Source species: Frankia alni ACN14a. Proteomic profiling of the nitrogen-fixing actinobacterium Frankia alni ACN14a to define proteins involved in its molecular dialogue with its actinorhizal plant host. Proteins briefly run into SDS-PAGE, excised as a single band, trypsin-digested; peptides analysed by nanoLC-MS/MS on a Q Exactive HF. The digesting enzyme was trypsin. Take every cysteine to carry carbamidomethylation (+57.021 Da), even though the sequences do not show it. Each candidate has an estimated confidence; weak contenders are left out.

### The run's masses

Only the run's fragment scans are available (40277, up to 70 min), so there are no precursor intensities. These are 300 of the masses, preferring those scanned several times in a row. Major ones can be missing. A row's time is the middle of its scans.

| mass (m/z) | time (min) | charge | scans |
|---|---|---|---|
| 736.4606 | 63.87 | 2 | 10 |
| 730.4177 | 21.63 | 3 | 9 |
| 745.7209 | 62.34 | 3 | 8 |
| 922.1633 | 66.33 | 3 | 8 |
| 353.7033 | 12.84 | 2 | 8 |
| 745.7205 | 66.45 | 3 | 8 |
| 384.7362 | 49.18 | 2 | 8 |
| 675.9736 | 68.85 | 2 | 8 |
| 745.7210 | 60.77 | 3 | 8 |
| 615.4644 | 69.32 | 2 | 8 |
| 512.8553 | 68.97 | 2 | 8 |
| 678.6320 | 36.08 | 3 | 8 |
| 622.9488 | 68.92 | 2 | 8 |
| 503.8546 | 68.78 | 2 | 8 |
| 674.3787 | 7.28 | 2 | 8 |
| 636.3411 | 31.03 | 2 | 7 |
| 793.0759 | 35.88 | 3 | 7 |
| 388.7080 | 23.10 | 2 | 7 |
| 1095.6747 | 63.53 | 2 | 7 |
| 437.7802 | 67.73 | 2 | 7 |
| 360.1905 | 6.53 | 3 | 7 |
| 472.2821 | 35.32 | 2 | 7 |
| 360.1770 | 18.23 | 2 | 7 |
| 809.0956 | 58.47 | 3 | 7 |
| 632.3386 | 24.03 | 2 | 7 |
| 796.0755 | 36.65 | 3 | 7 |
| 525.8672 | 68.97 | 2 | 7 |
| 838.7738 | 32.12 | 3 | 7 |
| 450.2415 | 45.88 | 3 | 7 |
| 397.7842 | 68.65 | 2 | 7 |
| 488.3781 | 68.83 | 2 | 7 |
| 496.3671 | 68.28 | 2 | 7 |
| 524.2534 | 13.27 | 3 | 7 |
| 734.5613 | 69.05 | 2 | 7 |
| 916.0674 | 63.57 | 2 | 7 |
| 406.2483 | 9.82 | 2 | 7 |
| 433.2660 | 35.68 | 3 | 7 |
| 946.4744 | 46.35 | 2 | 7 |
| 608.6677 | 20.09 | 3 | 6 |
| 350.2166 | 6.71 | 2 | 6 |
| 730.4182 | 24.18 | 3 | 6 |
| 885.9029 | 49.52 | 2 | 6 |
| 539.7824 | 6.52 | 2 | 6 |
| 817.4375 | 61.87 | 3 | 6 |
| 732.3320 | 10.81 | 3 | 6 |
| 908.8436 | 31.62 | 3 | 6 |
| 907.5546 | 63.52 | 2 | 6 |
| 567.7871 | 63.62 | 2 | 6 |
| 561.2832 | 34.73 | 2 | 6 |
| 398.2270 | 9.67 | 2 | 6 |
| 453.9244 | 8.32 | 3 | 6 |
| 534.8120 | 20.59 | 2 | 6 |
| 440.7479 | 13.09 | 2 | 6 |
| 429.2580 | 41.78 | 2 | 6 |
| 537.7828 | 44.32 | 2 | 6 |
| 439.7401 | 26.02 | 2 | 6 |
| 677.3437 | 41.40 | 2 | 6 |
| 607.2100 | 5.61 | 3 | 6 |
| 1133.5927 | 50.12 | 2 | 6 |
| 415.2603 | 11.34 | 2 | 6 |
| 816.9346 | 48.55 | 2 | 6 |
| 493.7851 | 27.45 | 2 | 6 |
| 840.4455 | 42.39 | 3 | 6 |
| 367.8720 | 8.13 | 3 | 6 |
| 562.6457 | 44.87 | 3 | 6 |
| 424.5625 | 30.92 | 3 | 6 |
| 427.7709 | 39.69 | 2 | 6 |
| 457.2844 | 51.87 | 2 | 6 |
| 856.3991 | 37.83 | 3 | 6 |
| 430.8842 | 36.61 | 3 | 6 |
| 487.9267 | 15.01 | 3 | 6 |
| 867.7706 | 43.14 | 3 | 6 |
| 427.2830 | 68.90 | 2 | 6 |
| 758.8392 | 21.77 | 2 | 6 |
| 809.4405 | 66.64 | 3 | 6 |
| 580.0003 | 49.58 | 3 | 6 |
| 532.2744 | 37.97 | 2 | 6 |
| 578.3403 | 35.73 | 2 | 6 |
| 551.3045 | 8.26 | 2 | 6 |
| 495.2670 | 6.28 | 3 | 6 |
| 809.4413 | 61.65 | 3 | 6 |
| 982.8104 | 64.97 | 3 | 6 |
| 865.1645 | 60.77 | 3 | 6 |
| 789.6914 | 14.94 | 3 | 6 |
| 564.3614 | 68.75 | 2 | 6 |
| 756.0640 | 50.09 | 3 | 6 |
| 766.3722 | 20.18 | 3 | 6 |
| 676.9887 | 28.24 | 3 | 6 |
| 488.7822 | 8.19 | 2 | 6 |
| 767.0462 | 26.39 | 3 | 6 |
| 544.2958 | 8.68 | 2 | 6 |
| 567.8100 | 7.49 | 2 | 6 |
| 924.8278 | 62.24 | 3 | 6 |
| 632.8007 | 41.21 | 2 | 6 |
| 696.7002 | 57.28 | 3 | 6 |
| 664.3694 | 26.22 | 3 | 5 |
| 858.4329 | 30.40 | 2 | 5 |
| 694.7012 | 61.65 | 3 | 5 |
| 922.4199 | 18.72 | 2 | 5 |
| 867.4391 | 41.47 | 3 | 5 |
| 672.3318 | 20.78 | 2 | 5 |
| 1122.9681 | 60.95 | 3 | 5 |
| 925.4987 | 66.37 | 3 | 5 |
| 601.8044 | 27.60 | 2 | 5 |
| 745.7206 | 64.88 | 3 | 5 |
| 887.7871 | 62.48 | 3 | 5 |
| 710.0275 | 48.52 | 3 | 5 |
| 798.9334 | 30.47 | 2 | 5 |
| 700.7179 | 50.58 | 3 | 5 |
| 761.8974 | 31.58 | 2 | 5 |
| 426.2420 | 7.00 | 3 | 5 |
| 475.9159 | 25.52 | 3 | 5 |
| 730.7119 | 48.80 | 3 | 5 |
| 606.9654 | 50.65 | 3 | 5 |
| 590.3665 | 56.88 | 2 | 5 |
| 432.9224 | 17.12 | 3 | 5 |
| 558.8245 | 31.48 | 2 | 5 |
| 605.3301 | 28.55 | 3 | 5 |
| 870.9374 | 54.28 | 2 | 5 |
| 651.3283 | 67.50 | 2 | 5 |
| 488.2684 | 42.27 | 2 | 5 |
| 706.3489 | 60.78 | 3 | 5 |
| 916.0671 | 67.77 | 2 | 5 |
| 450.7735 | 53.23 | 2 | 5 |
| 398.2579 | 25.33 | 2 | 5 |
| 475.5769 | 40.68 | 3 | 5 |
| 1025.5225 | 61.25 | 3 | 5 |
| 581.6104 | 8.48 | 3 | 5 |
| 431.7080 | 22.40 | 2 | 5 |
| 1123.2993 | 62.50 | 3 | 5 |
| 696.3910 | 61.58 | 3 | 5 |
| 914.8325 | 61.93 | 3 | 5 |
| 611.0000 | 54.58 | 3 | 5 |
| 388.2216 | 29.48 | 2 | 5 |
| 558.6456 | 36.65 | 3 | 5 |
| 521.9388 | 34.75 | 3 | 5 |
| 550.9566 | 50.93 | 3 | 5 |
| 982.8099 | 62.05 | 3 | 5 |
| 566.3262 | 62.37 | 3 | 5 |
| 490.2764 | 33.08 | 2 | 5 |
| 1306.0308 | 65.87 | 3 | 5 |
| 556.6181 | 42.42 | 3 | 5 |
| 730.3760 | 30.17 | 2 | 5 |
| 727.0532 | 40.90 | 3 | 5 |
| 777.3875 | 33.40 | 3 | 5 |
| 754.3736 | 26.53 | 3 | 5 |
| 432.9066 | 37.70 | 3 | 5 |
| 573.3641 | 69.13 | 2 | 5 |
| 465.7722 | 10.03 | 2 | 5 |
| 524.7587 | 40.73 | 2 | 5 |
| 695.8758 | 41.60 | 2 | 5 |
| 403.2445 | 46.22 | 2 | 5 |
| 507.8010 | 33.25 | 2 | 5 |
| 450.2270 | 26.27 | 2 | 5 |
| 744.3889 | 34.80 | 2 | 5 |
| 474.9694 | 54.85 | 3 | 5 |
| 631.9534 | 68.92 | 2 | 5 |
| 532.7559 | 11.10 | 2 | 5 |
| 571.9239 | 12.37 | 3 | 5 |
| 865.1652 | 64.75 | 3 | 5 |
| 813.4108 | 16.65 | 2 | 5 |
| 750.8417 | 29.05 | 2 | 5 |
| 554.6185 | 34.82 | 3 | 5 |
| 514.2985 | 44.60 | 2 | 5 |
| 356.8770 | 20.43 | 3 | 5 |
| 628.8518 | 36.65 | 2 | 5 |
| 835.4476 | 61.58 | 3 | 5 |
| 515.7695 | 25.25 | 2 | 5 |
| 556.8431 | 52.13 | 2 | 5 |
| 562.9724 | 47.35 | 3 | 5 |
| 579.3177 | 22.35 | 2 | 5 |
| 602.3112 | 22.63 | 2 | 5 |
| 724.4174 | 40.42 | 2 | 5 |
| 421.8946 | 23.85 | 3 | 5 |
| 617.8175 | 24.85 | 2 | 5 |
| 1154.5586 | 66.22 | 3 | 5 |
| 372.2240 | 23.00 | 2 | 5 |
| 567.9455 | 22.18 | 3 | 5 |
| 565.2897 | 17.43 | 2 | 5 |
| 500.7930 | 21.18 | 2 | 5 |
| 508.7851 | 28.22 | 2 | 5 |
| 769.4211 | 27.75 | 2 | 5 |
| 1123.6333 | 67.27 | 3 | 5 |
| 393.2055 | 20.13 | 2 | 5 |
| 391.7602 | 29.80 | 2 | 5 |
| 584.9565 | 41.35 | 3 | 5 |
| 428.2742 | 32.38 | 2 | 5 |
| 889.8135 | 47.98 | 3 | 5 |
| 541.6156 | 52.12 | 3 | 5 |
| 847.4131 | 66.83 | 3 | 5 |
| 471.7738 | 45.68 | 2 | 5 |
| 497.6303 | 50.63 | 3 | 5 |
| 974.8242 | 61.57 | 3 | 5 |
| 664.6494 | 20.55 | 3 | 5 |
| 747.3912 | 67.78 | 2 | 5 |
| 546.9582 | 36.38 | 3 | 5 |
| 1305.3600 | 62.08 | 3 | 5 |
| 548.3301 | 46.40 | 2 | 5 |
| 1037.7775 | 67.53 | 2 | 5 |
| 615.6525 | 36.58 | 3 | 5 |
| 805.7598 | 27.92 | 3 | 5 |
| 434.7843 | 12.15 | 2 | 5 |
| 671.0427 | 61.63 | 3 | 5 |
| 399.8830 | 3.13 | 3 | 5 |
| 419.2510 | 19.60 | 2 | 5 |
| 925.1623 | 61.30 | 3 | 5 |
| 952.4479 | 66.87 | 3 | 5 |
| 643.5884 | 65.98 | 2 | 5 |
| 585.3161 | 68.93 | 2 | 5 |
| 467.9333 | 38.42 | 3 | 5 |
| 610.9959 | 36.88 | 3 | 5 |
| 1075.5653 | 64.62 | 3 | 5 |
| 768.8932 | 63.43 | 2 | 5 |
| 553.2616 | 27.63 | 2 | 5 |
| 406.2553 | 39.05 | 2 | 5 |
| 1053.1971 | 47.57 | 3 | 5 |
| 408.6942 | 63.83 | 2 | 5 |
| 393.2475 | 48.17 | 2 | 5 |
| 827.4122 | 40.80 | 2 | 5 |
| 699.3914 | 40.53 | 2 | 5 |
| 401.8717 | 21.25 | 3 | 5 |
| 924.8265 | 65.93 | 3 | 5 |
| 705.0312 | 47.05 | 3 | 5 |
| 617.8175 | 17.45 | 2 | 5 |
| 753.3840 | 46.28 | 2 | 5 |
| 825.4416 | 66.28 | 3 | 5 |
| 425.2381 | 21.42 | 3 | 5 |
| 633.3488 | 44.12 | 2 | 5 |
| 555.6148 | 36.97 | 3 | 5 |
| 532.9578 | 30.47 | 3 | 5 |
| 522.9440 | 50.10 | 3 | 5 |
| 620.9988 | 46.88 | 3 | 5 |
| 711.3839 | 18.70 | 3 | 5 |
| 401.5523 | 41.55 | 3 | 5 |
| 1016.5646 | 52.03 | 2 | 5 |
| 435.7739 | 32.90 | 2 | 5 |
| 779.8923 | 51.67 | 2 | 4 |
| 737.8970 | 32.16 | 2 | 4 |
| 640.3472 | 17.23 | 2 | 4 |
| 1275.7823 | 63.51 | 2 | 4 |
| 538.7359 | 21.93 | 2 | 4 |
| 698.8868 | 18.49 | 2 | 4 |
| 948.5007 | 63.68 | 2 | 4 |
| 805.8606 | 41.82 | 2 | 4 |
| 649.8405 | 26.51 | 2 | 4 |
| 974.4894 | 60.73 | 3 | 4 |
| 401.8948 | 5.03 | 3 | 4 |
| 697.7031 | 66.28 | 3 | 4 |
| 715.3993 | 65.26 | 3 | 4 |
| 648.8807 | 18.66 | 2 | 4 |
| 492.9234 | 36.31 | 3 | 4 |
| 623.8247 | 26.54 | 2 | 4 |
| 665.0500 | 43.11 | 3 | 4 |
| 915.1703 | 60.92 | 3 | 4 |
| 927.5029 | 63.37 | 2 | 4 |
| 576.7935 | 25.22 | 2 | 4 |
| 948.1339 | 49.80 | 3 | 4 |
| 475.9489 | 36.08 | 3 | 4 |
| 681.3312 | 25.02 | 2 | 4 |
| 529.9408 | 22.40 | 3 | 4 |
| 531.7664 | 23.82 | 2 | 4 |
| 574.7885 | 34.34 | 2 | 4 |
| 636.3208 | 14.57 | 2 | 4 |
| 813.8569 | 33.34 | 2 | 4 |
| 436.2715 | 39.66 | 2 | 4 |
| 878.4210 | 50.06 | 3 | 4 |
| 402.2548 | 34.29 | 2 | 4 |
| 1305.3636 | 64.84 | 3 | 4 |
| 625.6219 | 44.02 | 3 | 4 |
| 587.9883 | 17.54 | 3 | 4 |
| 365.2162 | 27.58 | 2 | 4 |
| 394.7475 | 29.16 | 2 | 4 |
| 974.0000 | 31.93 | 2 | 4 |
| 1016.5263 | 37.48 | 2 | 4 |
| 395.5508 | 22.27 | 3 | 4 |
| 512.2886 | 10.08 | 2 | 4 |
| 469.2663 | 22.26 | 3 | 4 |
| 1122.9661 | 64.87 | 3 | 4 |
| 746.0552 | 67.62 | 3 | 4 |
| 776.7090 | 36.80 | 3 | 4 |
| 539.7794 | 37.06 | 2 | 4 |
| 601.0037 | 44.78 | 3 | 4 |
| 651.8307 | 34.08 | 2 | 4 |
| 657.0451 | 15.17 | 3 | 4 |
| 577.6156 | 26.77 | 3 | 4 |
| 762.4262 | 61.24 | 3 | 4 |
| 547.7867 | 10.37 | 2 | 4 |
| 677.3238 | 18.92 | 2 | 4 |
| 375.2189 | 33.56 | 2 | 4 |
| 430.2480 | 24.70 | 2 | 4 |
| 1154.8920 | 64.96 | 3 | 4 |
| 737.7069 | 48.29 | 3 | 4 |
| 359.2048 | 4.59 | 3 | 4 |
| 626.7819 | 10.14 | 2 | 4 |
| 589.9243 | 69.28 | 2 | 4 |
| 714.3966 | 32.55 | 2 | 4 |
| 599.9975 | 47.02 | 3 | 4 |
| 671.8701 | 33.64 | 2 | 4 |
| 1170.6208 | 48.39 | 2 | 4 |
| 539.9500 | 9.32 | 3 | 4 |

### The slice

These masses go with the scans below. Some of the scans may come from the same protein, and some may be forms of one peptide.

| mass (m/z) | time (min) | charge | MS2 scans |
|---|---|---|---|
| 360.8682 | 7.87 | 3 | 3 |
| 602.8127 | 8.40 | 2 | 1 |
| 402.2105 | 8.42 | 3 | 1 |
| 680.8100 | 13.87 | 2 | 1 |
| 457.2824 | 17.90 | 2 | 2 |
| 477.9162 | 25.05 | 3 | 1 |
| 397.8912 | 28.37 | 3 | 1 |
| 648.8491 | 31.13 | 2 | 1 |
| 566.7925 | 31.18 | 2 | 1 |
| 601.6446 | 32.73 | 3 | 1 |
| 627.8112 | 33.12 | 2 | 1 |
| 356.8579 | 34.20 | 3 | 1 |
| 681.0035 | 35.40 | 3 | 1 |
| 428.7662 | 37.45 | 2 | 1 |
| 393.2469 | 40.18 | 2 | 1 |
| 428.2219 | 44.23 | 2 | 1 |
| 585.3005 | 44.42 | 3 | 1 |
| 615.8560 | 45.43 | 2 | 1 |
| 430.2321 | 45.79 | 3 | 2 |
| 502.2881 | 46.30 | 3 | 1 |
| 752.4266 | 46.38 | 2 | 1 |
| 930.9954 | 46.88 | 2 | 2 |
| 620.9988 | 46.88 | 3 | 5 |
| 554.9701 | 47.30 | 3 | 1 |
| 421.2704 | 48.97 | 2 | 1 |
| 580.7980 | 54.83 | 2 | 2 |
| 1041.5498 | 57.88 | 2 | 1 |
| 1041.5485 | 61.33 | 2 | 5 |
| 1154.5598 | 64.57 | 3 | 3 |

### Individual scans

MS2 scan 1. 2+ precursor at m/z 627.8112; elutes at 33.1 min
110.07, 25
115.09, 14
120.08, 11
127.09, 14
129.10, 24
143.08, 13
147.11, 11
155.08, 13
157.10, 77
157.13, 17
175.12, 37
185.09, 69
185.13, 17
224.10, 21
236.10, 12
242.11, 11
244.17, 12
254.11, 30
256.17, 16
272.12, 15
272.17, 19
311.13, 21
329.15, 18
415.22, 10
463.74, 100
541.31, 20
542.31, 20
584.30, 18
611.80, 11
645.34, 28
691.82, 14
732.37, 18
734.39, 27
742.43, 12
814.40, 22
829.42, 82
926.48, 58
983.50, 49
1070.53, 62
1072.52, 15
Fragment matches:
GP-CO internal: 127.09
GP internal: 155.08
a2: 157.10
y1: 175.12
b2: 185.09
PSG-H2O internal: 224.10
PSG internal: 242.11
b3-H2O: 254.11
b3: 272.12
b4-H2O: 311.13
b4: 329.15
y7++: 415.22
y8++: 463.74
y11++: 584.30
y5: 645.34
y6: 732.37
y7: 829.42
y8: 926.48
y9: 983.50
y10: 1070.53
What it could be:
  SPSGPPSPELMR, 0.99

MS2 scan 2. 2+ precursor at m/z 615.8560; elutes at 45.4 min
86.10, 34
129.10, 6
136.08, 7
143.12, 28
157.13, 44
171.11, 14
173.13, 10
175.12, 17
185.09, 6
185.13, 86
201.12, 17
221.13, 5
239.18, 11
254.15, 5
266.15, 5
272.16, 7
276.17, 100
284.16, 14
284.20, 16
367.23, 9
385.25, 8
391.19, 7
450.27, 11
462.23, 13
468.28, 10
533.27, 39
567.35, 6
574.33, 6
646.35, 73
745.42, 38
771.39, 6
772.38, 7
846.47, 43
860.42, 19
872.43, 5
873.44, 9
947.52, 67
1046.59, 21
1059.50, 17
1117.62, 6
Fragment matches:
L/I immonium: 86.10
AV-CO internal: 143.12
a2: 157.13
AV internal: 171.11
VT-CO internal: 173.13
y1: 175.12
b2: 185.13
VT internal: 201.12
AVT-H2O internal: 254.15
AVT internal: 272.16
y2: 276.17
b3: 284.20
b4-H2O: 367.23
b4: 385.25
y3: 391.19
y4: 462.23
b5-H2O: 468.28
y5: 533.27
b6-H2O: 567.35
y6: 646.35
y7: 745.42
y8: 846.47
y9: 947.52
y10: 1046.59
y11: 1117.62
What it could be:
  LAVTTVLAADTR, 0.99

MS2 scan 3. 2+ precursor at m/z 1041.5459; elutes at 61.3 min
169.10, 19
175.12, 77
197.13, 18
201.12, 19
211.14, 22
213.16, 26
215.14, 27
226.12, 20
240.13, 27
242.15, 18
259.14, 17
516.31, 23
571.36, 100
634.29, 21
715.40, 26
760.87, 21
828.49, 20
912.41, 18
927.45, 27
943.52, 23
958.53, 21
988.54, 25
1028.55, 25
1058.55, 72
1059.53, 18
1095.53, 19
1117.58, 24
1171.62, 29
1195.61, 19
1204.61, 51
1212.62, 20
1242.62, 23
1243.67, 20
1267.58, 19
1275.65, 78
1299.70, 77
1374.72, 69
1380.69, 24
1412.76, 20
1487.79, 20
Fragment matches:
GAI internal: 242.15
y6: 516.31
y8: 715.40
y11: 988.54
y12: 1117.58
b12: 1195.61
y13: 1204.61
y14: 1275.65
y15: 1374.72
y16: 1487.79
What it could be:
  GVFFGSIVASETTAAQAGAIGK, 0.90

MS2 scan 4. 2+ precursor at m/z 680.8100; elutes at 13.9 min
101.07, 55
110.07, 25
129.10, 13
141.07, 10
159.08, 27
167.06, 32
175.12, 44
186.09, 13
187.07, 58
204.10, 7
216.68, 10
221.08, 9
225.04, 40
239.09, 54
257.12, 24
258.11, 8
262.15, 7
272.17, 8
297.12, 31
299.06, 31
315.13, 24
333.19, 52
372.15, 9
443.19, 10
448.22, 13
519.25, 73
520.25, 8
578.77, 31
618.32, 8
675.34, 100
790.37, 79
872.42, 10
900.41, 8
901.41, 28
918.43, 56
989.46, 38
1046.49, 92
Fragment matches:
Q immonium: 101.07
a2: 159.08
y1: 175.12
QG internal: 186.09
b2: 187.07
QGA internal: 257.12
EQ internal: 258.11
y2: 262.15
b3-H2O: 297.12
b3: 315.13
y3: 333.19
b4: 372.15
b5: 443.19
y4: 448.22
y5: 519.25
y12-H2O++: 578.77
y6: 618.32
y7: 675.34
y8: 790.37
y9-NH3: 901.41
y9: 918.43
y10: 989.46
y11: 1046.49
What it could be:
  GEQGAQDGVADASR, 0.99

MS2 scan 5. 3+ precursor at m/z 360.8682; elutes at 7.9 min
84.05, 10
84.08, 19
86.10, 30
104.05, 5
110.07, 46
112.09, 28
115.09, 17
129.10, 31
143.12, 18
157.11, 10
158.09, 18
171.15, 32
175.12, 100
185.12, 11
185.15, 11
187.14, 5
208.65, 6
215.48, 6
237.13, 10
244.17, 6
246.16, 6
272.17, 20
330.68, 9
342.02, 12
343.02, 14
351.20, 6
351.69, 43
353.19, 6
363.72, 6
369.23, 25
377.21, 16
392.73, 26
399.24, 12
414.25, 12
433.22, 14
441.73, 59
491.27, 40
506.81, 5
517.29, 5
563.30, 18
Fragment matches:
E-H2O immonium: 84.05
L/I immonium: 86.10
H immonium: 110.07
R-NH3 immonium: 112.09
a2: 171.15
y7-NH3++: 433.22
y7++: 441.73
y8++: 491.27
What it could be:
  VVHRDLGRE, 0.60

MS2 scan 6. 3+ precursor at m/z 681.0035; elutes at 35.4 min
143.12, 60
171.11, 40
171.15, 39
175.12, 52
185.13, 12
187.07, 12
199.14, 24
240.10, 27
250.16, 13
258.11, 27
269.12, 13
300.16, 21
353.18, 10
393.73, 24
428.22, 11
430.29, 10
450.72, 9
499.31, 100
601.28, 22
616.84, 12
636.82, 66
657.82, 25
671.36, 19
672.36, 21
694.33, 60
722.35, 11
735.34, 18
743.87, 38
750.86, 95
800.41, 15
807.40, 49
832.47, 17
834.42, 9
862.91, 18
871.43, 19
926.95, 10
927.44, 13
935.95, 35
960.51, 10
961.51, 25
Fragment matches:
a2: 143.12
b2: 171.11
y1: 175.12
GE internal: 187.07
EQ-H2O internal: 240.10
y4++: 250.16
EQ internal: 258.11
b3: 300.16
b4: 428.22
y9++: 450.72
y4: 499.31
y12++: 601.28
y13++: 657.82
y6: 671.36
y14++: 722.35
y15++: 750.86
y16++: 807.40
y17-NH3++: 862.91
y17++: 871.43
y18-H2O++: 926.95
y18-NH3++: 927.44
y18++: 935.95
What it could be:
  AVEQLGELTAEGGDGDPARR, 0.99

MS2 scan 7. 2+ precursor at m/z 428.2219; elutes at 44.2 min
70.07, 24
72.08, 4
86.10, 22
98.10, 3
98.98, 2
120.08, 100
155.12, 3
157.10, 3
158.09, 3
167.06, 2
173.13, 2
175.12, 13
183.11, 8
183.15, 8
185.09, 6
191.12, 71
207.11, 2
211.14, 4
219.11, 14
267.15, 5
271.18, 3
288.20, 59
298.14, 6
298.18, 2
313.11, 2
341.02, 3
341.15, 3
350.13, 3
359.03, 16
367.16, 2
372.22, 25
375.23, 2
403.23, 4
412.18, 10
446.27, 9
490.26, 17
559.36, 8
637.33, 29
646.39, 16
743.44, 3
Fragment matches:
L/I immonium: 86.10
F immonium: 120.08
y1-NH3: 158.09
y1: 175.12
a2: 191.12
b2: 219.11
y2-NH3: 271.18
y2: 288.20
FSD internal: 350.13
y3: 403.23
y4: 490.26
y5: 637.33
What it could be:
  AFFSDLR, 0.99
Apparently also in the isolation window: LPSLASLR (2+), giving b2 211.14, b3 298.18, y3 375.23, y4 446.27, y5 559.36, y6 646.39, y7 743.44

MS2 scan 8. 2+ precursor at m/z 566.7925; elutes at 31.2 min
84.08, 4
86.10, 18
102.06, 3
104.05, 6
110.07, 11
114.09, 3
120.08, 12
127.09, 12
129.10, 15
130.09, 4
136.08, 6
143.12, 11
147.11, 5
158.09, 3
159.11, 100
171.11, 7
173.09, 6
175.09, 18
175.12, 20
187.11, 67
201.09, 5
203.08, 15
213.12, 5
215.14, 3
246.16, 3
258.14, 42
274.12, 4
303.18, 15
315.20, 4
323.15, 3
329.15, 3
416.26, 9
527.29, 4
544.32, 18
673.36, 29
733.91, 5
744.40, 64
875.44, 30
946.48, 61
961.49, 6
Fragment matches:
L/I immonium: 86.10
E immonium: 102.06
M immonium: 104.05
VA-CO internal: 143.12
y1-NH3: 158.09
a2: 159.11
VA internal: 171.11
AE-CO internal: 173.09
AM-CO internal: 175.09
y1: 175.12
b2: 187.11
AE internal: 201.09
AM internal: 203.08
y2: 246.16
b3: 258.14
AMA internal: 274.12
y3: 303.18
AEQ internal: 329.15
y4: 416.26
y5-NH3: 527.29
y5: 544.32
y6: 673.36
y7: 744.40
y8: 875.44
y9: 946.48
What it could be:
  SVAMAEQLGAR, 0.99

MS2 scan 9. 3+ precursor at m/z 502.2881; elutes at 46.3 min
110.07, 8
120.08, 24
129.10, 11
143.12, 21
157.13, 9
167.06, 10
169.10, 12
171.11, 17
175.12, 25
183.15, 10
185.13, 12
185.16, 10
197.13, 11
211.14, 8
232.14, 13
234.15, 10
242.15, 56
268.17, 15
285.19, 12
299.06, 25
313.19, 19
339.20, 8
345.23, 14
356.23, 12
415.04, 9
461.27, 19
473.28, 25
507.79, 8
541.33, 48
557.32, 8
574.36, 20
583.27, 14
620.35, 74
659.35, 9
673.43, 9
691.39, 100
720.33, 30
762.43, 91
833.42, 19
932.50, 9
Fragment matches:
y1-H2O: 129.10
a2: 143.12
b2: 171.11
y2: 234.15
b3: 268.17
b4: 339.20
y5: 541.33
PAVEAD internal: 583.27
What it could be:
  VAPAVEADPLPPLSK selected as M+1, 0.75

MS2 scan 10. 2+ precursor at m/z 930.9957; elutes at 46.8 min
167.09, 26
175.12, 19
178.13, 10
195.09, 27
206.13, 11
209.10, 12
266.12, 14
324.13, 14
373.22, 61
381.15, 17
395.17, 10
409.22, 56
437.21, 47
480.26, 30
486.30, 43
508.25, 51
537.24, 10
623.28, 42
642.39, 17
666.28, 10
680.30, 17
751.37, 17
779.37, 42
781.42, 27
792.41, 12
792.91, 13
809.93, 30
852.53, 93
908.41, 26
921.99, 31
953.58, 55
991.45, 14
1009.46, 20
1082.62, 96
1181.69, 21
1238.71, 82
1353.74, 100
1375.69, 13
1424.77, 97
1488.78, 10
Fragment matches:
GH-CO internal: 167.09
y1: 175.12
GH internal: 195.09
HA internal: 209.10
GHA internal: 266.12
EGH internal: 324.13
y3: 373.22
GHAD internal: 381.15
EGHA internal: 395.17
a4: 409.22
b4: 437.21
a5: 480.26
y4: 486.30
b5: 508.25
b6: 623.28
y6: 642.39
b7: 680.30
a8: 751.37
b8: 779.37
y15++: 781.42
y16++: 809.93
y8: 852.53
b9: 908.41
precursor-H2O++: 921.99
y9: 953.58
b10-H2O: 991.45
b10: 1009.46
y10: 1082.62
y11: 1181.69
y12: 1238.71
y13: 1353.74
b14: 1375.69
y14: 1424.77
b15: 1488.78
What it could be:
  LEGHADGVETPLGVLPTR, 0.99

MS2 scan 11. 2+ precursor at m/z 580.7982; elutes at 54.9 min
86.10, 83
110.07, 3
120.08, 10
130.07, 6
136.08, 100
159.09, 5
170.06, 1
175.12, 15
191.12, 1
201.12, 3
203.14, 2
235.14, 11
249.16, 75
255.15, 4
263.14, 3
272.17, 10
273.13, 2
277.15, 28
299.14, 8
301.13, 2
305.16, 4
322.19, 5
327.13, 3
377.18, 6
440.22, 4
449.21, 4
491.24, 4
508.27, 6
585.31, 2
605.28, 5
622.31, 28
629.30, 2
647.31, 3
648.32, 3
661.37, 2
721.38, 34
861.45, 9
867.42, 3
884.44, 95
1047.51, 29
Fragment matches:
L/I immonium: 86.10
F immonium: 120.08
Y immonium: 136.08
W immonium: 159.09
y1: 175.12
YV-CO internal: 235.14
a2: 249.16
YV internal: 263.14
NW-CO internal: 273.13
b2: 277.15
YY-CO internal: 299.14
NW internal: 301.13
y2-NH3: 305.16
y2: 322.19
YY internal: 327.13
YVN internal: 377.18
b3: 440.22
y3-NH3: 491.24
y3: 508.27
y4-NH3: 605.28
y4: 622.31
y5: 721.38
y6-NH3: 867.42
y6: 884.44
y7: 1047.51
What it could be:
  IYYVNWFR, 0.99

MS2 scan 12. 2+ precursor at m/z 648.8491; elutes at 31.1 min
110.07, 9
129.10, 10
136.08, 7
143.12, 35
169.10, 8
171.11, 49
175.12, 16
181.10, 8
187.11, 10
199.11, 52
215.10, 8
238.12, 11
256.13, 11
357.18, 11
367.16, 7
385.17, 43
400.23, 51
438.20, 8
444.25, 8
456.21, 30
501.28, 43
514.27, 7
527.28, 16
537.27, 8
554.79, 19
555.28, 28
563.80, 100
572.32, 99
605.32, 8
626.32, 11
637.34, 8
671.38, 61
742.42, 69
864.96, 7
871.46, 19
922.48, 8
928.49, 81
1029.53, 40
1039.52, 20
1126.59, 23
Fragment matches:
a2: 143.12
PA internal: 169.10
b2: 171.11
y1: 175.12
PT-H2O internal: 181.10
PT internal: 199.11
PTG-H2O internal: 238.12
PTG internal: 256.13
GEAV internal: 357.18
PTGE internal: 385.17
y4: 400.23
PTGEA internal: 456.21
y5: 501.28
a6: 527.28
b6-H2O: 537.27
y12-H2O++: 554.79
b6: 555.28
y12++: 563.80
y6: 572.32
b7: 626.32
y7: 671.38
y8: 742.42
y9: 871.46
y10: 928.49
y11: 1029.53
y12: 1126.59
What it could be:
  GLPTGEAVATPAGR, 0.99

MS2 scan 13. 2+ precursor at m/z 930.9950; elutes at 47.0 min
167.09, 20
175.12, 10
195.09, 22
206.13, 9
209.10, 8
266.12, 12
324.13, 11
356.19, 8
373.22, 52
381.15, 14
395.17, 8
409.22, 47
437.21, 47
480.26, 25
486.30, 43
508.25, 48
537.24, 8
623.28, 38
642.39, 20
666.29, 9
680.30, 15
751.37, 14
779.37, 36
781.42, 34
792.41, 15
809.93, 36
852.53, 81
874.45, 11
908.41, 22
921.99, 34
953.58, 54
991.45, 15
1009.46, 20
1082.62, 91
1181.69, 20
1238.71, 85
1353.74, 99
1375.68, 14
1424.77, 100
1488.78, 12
The same precursor as scan 10 and at about the same time. Recurring here: scan 10's y9, y10, y11, y12, y13, y14, y15++ and y16++.
Fragment matches:
GH-CO internal: 167.09
y1: 175.12
GH internal: 195.09
HA internal: 209.10
GHA internal: 266.12
EGH internal: 324.13
y3-NH3: 356.19
y3: 373.22
GHAD internal: 381.15
EGHA internal: 395.17
a4: 409.22
b4: 437.21
a5: 480.26
y4: 486.30
b5: 508.25
b6: 623.28
y6: 642.39
b7: 680.30
a8: 751.37
b8: 779.37
y15++: 781.42
y16++: 809.93
y8: 852.53
y17++: 874.45
b9: 908.41
precursor-H2O++: 921.99
y9: 953.58
b10-H2O: 991.45
b10: 1009.46
y10: 1082.62
y11: 1181.69
y12: 1238.71
y13: 1353.74
b14: 1375.68
y14: 1424.77
b15: 1488.78
What it could be:
  LEGHADGVETPLGVLPTR, 0.99

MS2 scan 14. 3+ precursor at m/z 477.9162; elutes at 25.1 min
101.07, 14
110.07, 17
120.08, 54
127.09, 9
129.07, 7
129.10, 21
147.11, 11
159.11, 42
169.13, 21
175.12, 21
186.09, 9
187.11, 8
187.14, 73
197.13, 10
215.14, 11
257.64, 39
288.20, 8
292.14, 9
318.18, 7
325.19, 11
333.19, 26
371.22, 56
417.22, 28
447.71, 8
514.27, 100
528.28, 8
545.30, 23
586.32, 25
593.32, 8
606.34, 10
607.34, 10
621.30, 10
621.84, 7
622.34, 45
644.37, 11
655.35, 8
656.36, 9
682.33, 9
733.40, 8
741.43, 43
Fragment matches:
Q immonium: 101.07
F immonium: 120.08
y1: 175.12
y5++: 257.64
y4: 417.22
y5: 514.27
b6: 586.32
y7-NH3: 682.33
b7: 733.40
What it could be:
  SKIDAAFGQPGANR, 0.90
Apparently also in the isolation window: TIPVQVNGK (2+), giving y1 147.11, b2 215.14, y3 318.18, y5 545.30, y6 644.37, y7 741.43

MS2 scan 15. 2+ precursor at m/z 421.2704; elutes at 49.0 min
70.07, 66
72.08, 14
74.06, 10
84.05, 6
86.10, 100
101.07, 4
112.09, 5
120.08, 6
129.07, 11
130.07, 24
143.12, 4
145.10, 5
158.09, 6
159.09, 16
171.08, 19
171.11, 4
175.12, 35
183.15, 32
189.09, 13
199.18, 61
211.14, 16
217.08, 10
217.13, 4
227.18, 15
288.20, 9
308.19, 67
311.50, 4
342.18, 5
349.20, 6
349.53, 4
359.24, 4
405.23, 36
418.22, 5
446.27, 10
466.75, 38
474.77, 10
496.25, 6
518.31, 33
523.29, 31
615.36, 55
Fragment matches:
P immonium: 70.07
V immonium: 72.08
L/I immonium: 86.10
R-NH3 immonium: 112.09
y1-NH3: 158.09
y1: 175.12
LP-CO internal: 183.15
a2: 199.18
LP internal: 211.14
b2: 227.18
y5++: 308.19
PLM internal: 342.18
y3: 405.23
y4: 518.31
y5: 615.36
What it could be:
  LLPLMVR, 0.95

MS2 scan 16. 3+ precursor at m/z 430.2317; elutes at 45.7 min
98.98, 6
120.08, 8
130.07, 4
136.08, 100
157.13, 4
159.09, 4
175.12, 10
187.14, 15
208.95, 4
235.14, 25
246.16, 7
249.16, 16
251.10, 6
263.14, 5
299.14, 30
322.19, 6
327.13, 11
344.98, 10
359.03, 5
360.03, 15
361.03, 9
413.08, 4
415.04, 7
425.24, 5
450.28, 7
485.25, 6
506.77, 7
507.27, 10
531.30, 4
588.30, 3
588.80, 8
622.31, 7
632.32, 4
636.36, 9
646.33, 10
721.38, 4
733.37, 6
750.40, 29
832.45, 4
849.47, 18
Against scan 11, this peptide measures about 128.09 Da heavier. Moved by the same mass: that scan's y2 to 450.28 (y3 here), y3 to 636.36 (y4 here), y4 to 750.40 (y5 here), y5 to 849.47 (y6 here).
Fragment matches:
F immonium: 120.08
Y immonium: 136.08
W immonium: 159.09
YV-CO internal: 235.14
a2: 249.16
YV internal: 263.14
YY-CO internal: 299.14
YY internal: 327.13
y6++: 425.24
y3: 450.28
y7++: 506.77
y8++: 588.30
y4: 636.36
y5-NH3: 733.37
y5: 750.40
y6-NH3: 832.45
y6: 849.47
What it could be:
  IYYVNWFRK, 0.99

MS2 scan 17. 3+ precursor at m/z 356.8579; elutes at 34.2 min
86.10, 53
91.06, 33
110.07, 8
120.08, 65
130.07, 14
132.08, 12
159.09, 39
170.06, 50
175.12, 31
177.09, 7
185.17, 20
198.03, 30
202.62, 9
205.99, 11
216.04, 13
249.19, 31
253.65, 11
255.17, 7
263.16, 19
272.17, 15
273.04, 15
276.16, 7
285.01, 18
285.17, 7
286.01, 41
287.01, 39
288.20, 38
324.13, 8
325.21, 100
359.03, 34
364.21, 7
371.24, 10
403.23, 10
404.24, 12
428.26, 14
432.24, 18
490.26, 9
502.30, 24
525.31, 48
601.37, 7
Compared with scan 7, the neutral mass is about 213.12 Da heavier. The peaks in common include scan 7's y1, y2, y3 and y4. Shifted by that mass: that scan's b2 to 432.24 (b4 here).
Fragment matches:
L/I immonium: 86.10
F immonium: 120.08
y1: 175.12
b3: 285.17
y2: 288.20
y3: 403.23
a4: 404.24
b4: 432.24
y4: 490.26
What it could be:
  GRAFFSDLR, 0.99

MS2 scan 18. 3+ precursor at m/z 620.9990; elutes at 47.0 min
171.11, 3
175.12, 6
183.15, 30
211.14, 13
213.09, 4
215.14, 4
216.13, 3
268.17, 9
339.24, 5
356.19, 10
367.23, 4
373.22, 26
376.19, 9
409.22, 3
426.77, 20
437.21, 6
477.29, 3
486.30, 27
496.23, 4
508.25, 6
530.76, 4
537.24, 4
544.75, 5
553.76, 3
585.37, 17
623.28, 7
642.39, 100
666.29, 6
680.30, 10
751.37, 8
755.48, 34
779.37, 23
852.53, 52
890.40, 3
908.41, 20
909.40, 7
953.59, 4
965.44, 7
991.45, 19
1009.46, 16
Same neutral mass as scan 13, at another charge and at about the same time. Recurring here: scan 13's b9, b10, y1, y3, y4, y6, y8 and y9.
Fragment matches:
LG internal: 171.11
y1: 175.12
PL-CO internal: 183.15
PL internal: 211.14
a2: 215.14
PLG internal: 268.17
y3-NH3: 356.19
y3: 373.22
a4: 409.22
y8++: 426.77
b4: 437.21
y9++: 477.29
y4: 486.30
b10-H2O++: 496.23
b5: 508.25
b11-H2O++: 544.75
b11++: 553.76
y5: 585.37
b6: 623.28
y6: 642.39
b7: 680.30
a8: 751.37
y7: 755.48
b8: 779.37
y8: 852.53
b9-H2O: 890.40
b9: 908.41
y9: 953.59
b10-H2O: 991.45
b10: 1009.46
What it could be:
  LEGHADGVETPLGVLPTR, 0.99

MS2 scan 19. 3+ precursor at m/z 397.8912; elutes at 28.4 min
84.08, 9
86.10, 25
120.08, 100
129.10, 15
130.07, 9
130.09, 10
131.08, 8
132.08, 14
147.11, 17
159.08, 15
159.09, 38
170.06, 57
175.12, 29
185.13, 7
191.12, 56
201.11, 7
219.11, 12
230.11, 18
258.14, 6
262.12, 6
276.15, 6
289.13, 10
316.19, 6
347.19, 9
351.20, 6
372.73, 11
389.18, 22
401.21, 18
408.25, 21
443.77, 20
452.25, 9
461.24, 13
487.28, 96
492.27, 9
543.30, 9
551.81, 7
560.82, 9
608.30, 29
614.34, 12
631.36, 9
Fragment matches:
L/I immonium: 86.10
F immonium: 120.08
SA-CO internal: 131.08
SA internal: 159.08
y1: 175.12
AL internal: 185.13
a2: 191.12
b2: 219.11
SAA internal: 230.11
y6++: 316.19
y7++: 372.73
y8++: 408.25
y9++: 443.77
y10++: 487.28
b6-H2O: 543.30
y11-H2O++: 551.81
y11++: 560.82
y6: 631.36
What it could be:
  AFSAALAAASRR, 0.99

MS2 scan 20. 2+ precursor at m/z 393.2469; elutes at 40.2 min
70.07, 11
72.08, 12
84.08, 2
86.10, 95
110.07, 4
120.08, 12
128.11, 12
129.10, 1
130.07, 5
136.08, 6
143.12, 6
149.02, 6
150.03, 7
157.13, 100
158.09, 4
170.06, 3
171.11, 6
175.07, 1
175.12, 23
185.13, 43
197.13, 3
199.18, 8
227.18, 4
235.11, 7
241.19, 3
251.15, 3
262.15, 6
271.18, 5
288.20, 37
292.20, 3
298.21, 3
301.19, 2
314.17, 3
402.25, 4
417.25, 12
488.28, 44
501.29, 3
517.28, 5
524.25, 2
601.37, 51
Fragment matches:
L/I immonium: 86.10
a2: 157.13
y1-NH3: 158.09
y1: 175.12
b2: 185.13
LL-CO internal: 199.18
LL internal: 227.18
y2-NH3: 271.18
y2: 288.20
b3: 298.21
y5++: 301.19
LAE internal: 314.17
y3: 417.25
y4: 488.28
y5: 601.37
What it could be:
  ALLAELR, 0.99

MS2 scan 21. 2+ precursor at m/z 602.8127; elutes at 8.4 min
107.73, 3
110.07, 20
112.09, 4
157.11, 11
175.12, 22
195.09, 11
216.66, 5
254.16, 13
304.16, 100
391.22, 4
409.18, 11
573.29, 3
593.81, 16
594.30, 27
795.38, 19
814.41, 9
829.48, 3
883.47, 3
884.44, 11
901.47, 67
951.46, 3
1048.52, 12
Fragment matches:
H immonium: 110.07
R-NH3 immonium: 112.09
y1-H2O: 157.11
y1: 175.12
b2: 254.16
y2: 304.16
b3: 391.22
precursor-H2O++: 593.81
precursor-NH3++: 594.30
y7: 814.41
b8-NH3: 884.44
b8: 901.47
y8: 951.46
y9: 1048.52
What it could be:
  RPHPLQGDER, 0.99

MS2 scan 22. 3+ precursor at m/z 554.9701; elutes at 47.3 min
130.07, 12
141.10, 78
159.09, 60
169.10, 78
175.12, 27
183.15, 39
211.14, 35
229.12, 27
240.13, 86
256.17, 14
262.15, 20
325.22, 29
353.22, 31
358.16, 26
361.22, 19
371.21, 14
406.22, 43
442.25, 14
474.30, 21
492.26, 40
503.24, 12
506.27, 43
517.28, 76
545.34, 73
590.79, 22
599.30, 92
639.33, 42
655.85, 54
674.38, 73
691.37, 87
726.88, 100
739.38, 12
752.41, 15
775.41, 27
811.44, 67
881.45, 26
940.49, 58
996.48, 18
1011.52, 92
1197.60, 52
Fragment matches:
PA-CO internal: 141.10
W immonium: 159.09
PA internal: 169.10
y1: 175.12
a2: 183.15
b2: 211.14
PAA internal: 240.13
AAL internal: 256.17
y2: 262.15
a4: 325.22
b4: 353.22
y3: 361.22
ALW internal: 371.21
y7++: 406.22
AALW internal: 442.25
y4: 474.30
y9++: 506.27
y14+++: 517.28
y5: 545.34
y10-NH3++: 590.79
y10++: 599.30
y11++: 655.85
y6: 674.38
y12++: 691.37
y13++: 726.88
y14++: 775.41
y7: 811.44
y8: 940.49
y9: 1011.52
y10: 1197.60
What it could be:
  LPAALWAEHEALVSR, 0.99

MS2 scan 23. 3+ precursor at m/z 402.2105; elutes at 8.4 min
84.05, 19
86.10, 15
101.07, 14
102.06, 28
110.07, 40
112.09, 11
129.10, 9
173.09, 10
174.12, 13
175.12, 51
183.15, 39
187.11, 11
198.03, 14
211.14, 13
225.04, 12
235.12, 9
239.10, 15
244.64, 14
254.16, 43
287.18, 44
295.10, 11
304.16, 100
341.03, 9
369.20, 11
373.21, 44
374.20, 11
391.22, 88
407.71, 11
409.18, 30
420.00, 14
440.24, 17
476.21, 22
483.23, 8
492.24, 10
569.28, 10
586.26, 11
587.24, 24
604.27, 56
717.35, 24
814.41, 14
The same neutral mass as scan 21, in a different charge state and at about the same time. Shared peaks include scan 21's b2, b3, y1, y2 and y7.
Fragment matches:
E-H2O immonium: 84.05
L/I immonium: 86.10
Q immonium: 101.07
E immonium: 102.06
H immonium: 110.07
R-NH3 immonium: 112.09
y1: 175.12
PL-CO internal: 183.15
b3-H2O++: 187.11
PL internal: 211.14
PH internal: 235.12
b4++: 244.64
b2: 254.16
y2: 304.16
b3-H2O: 373.21
b3: 391.22
y7++: 407.71
y4: 476.21
y5-H2O: 586.26
y5-NH3: 587.24
y5: 604.27
y6: 717.35
y7: 814.41
What it could be:
  RPHPLQGDER, 0.99
Apparently also in the isolation window: HGVDPEEAGHR (3+), giving y3 369.20, b4 409.18, y4 440.24, y5 569.28

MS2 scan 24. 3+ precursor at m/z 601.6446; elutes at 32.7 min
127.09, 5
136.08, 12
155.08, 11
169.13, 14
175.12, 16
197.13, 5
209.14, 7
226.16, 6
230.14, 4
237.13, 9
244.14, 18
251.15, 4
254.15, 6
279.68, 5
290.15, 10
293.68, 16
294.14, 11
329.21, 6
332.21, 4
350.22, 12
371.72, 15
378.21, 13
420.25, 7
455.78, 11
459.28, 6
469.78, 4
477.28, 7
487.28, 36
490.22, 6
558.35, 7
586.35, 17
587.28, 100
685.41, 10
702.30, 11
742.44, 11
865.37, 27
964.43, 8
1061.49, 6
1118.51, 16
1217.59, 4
Fragment matches:
GP-CO internal: 127.09
Y immonium: 136.08
GP internal: 155.08
PV-CO internal: 169.13
y1: 175.12
PV internal: 197.13
a2: 209.14
b2: 237.13
b4++: 244.14
IH internal: 251.15
VGP internal: 254.15
y2: 290.15
b5++: 293.68
y5++: 294.14
b3-H2O: 332.21
b3: 350.22
b7++: 371.72
b8++: 420.25
a4: 459.28
b9++: 469.78
b4: 487.28
y4: 490.22
a5: 558.35
b5: 586.35
y5: 587.28
b6: 685.41
y6: 702.30
b7: 742.44
y7: 865.37
y8: 964.43
y9: 1061.49
y10: 1118.51
y11: 1217.59
What it could be:
  HVIHVVGPVYDPAEDR, 0.99

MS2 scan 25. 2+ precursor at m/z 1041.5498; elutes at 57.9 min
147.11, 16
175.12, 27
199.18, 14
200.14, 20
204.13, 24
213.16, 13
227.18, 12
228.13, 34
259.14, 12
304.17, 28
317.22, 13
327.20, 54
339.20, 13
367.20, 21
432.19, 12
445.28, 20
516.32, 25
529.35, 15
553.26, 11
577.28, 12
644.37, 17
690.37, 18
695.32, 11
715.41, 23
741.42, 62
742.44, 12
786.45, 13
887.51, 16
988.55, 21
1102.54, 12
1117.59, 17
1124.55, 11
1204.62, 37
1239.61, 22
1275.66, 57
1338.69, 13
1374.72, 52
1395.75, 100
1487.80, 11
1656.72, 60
Same precursor as scan 3, but 3 min earlier. Recurring here: that scan's y6, y8, y11, y12, y13, y14, y15 and y16.
Fragment matches:
y1: 147.11
y2: 204.13
IV internal: 213.16
b3: 304.17
y3: 317.22
y5: 445.28
y6: 516.32
b6-H2O: 577.28
y7: 644.37
b7-H2O: 690.37
y8: 715.41
y9: 786.45
y11: 988.55
y12: 1117.59
y13: 1204.62
y14: 1275.66
y15: 1374.72
y16: 1487.80
What it could be:
  GVFFGSIVASETTAAQAGAIGK, 0.99

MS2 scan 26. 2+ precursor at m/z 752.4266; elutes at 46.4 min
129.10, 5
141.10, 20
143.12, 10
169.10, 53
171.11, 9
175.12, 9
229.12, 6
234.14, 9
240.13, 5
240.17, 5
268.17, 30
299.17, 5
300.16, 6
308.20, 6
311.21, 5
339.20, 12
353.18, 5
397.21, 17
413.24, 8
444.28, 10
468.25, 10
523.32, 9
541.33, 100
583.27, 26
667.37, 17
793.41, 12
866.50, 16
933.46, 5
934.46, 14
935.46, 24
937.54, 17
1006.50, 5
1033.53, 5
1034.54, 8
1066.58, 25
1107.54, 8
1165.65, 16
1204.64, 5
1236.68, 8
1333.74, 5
Fragment matches:
y1-H2O: 129.10
AP-CO internal: 141.10
a2: 143.12
AP internal: 169.10
b2: 171.11
VE internal: 229.12
y2: 234.14
APA internal: 240.13
a3: 240.17
b3: 268.17
AVE internal: 300.16
PLP internal: 308.20
a4: 311.21
b4: 339.20
PAVE internal: 397.21
y4: 444.28
PAVEA internal: 468.25
y5-H2O: 523.32
y5: 541.33
PAVEAD internal: 583.27
y13++: 667.37
y8: 866.50
y9: 937.54
y10: 1066.58
y11: 1165.65
y12: 1236.68
y13: 1333.74
What it could be:
  VAPAVEADPLPPLSK, 0.99

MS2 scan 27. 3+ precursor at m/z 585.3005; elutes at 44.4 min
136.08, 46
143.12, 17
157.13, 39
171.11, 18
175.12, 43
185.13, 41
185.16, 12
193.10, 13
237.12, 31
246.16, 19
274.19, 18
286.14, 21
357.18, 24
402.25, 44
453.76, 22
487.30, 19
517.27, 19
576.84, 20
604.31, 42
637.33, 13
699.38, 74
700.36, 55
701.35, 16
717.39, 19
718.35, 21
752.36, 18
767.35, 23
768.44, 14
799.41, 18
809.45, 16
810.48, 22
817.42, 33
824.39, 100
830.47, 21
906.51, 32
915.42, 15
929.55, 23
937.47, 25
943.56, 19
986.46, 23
Fragment matches:
Y immonium: 136.08
y1: 175.12
DGL internal: 286.14
y4: 402.25
y5: 517.27
y6: 604.31
b7: 718.35
b8-H2O: 799.41
b8: 817.42
y8: 824.39
y9: 937.47
What it could be:
  EHPGPISVIGYSDGLGR, 0.90

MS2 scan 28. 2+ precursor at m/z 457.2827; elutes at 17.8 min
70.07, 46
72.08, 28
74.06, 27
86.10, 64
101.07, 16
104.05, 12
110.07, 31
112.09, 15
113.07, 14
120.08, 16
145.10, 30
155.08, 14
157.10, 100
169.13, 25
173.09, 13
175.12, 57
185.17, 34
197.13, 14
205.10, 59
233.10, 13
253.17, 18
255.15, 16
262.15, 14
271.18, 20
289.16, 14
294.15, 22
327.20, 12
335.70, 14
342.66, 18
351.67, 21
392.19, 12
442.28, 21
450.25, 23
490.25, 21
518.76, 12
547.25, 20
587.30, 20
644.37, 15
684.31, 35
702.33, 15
Fragment matches:
P immonium: 70.07
T immonium: 74.06
L/I immonium: 86.10
R-NH3 immonium: 112.09
y1: 175.12
b2-NH3: 253.17
y2-NH3: 255.15
b4: 442.28
y6: 644.37
What it could be:
  LRATSLPR, 0.90

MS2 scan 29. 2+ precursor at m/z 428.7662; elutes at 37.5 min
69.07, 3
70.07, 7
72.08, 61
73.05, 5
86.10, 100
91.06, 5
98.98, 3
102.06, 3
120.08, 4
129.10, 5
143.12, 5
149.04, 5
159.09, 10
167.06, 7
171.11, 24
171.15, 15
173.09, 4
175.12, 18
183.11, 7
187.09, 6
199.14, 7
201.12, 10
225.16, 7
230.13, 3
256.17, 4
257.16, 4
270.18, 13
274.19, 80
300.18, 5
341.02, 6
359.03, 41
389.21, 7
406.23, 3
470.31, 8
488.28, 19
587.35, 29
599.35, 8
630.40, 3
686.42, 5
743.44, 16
Fragment matches:
V immonium: 72.08
L/I immonium: 86.10
a2: 143.12
b2: 171.11
VV-CO internal: 171.15
y1: 175.12
VV internal: 199.14
GVV internal: 256.17
y2-NH3: 257.16
b3: 270.18
y2: 274.19
y3: 389.21
y4: 488.28
y5: 587.35
y6: 686.42
y7: 743.44
What it could be:
  IGVVVDVR, 0.99

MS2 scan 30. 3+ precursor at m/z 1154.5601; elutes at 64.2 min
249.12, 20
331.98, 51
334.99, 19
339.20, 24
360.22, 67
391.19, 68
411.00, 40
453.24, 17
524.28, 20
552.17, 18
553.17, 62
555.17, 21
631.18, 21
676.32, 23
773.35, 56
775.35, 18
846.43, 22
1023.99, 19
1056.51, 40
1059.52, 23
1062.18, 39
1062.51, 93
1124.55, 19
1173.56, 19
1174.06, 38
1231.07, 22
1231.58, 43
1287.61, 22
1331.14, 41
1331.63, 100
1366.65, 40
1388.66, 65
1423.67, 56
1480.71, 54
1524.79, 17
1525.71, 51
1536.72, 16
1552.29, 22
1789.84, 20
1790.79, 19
Fragment matches: no assignments
What it could be: no reliable match

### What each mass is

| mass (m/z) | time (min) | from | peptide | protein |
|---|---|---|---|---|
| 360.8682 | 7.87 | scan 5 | VVHRDLGRE (uncertain) | FRAAL4592, if the peptide is right |
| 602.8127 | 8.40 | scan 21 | RPHPLQGDER | FRAAL4592 |
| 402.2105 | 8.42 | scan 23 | RPHPLQGDER | FRAAL4592 |
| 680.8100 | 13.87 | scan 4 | GEQGAQDGVADASR | Outer membrane protein (Q0RSN8) |
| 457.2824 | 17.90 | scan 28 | LRATSLPR | Macro domain-containing protein (Q0RS47) |
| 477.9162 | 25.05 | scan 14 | SKIDAAFGQPGANR | FRAAL4592 |
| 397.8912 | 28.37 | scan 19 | AFSAALAAASRR | Macro domain-containing protein (Q0RS47) |
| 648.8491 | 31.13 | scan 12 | GLPTGEAVATPAGR | Macro domain-containing protein (Q0RS47) |
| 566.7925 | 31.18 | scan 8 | SVAMAEQLGAR | FRAAL4592 |
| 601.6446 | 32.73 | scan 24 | HVIHVVGPVYDPAEDR | Macro domain-containing protein (Q0RS47) |
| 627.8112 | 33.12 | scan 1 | SPSGPPSPELMR | Uncharacterized protein (Q0RBT5) |
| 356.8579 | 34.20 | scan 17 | GRAFFSDLR | FRAAL4592 |
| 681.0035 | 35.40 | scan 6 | AVEQLGELTAEGGDGDPARR | Uncharacterized protein (Q0RBT5) |
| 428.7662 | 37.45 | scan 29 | IGVVVDVR | FRAAL4592 |
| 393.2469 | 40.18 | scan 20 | ALLAELR | FRAAL4592 |
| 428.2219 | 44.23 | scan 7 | AFFSDLR | FRAAL4592 |
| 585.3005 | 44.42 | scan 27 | EHPGPISVIGYSDGLGR | Outer membrane protein (Q0RSN8) |
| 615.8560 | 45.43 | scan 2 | LAVTTVLAADTR | Macro domain-containing protein (Q0RS47) |
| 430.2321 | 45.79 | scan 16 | IYYVNWFRK | pckG |
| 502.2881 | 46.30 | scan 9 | VAPAVEADPLPPLSK selected as M+1 (uncertain) | Outer membrane protein (Q0RSN8), if the peptide is right |
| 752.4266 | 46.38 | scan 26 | VAPAVEADPLPPLSK | Outer membrane protein (Q0RSN8) |
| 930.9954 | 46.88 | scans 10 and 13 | LEGHADGVETPLGVLPTR | pckG |
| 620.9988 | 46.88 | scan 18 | LEGHADGVETPLGVLPTR | pckG |
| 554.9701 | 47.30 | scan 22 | LPAALWAEHEALVSR | pckG |
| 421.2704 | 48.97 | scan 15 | LLPLMVR | Uncharacterized protein (Q0RBT5) |
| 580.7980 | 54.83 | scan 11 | IYYVNWFR | pckG |
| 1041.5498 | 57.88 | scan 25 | GVFFGSIVASETTAAQAGAIGK | pckG |
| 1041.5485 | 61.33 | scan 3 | GVFFGSIVASETTAAQAGAIGK | pckG |
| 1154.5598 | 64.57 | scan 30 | unlabelled | - |

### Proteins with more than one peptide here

- Scans 1, 6 and 15: 3 peptides of Uncharacterized protein (FRAAL6476, Q0RBT5). These scans cover residues 88-99, 128-147 and 187-193 of its 209 residues.
- Scans 2, 12, 19, 24 and 28: 5 peptides of Macro domain-containing protein (FRAAL0952, Q0RS47). These scans cover residues 51-72, 77-92, 135-146 and 162-173 of its 173 residues.
- Scans 3, 10, 11, 13, 16, 18, 22 and 25: 5 peptides of Phosphoenolpyruvate carboxykinase [GTP] (pckG, Q0RCJ7). These scans cover residues 437-458, 496-504, 529-546 and 590-604 of its 607 residues.
- Scans 4, 26 and 27: 3 peptides of Outer membrane protein (FRAAL0749, Q0RSN8). These scans cover residues 57-71, 114-130 and 165-178 of its 186 residues. Scan 9 may belong here too.
- Scans 7, 8, 14, 17, 20, 21, 23 and 29: 7 peptides of Nucleotide-binding protein FRAAL4592 (FRAAL4592, Q0RH01). These scans cover residues 59-75, 109-118, 128-134, 153-166 and 261-271 of its 289 residues. Scan 5 may belong here too.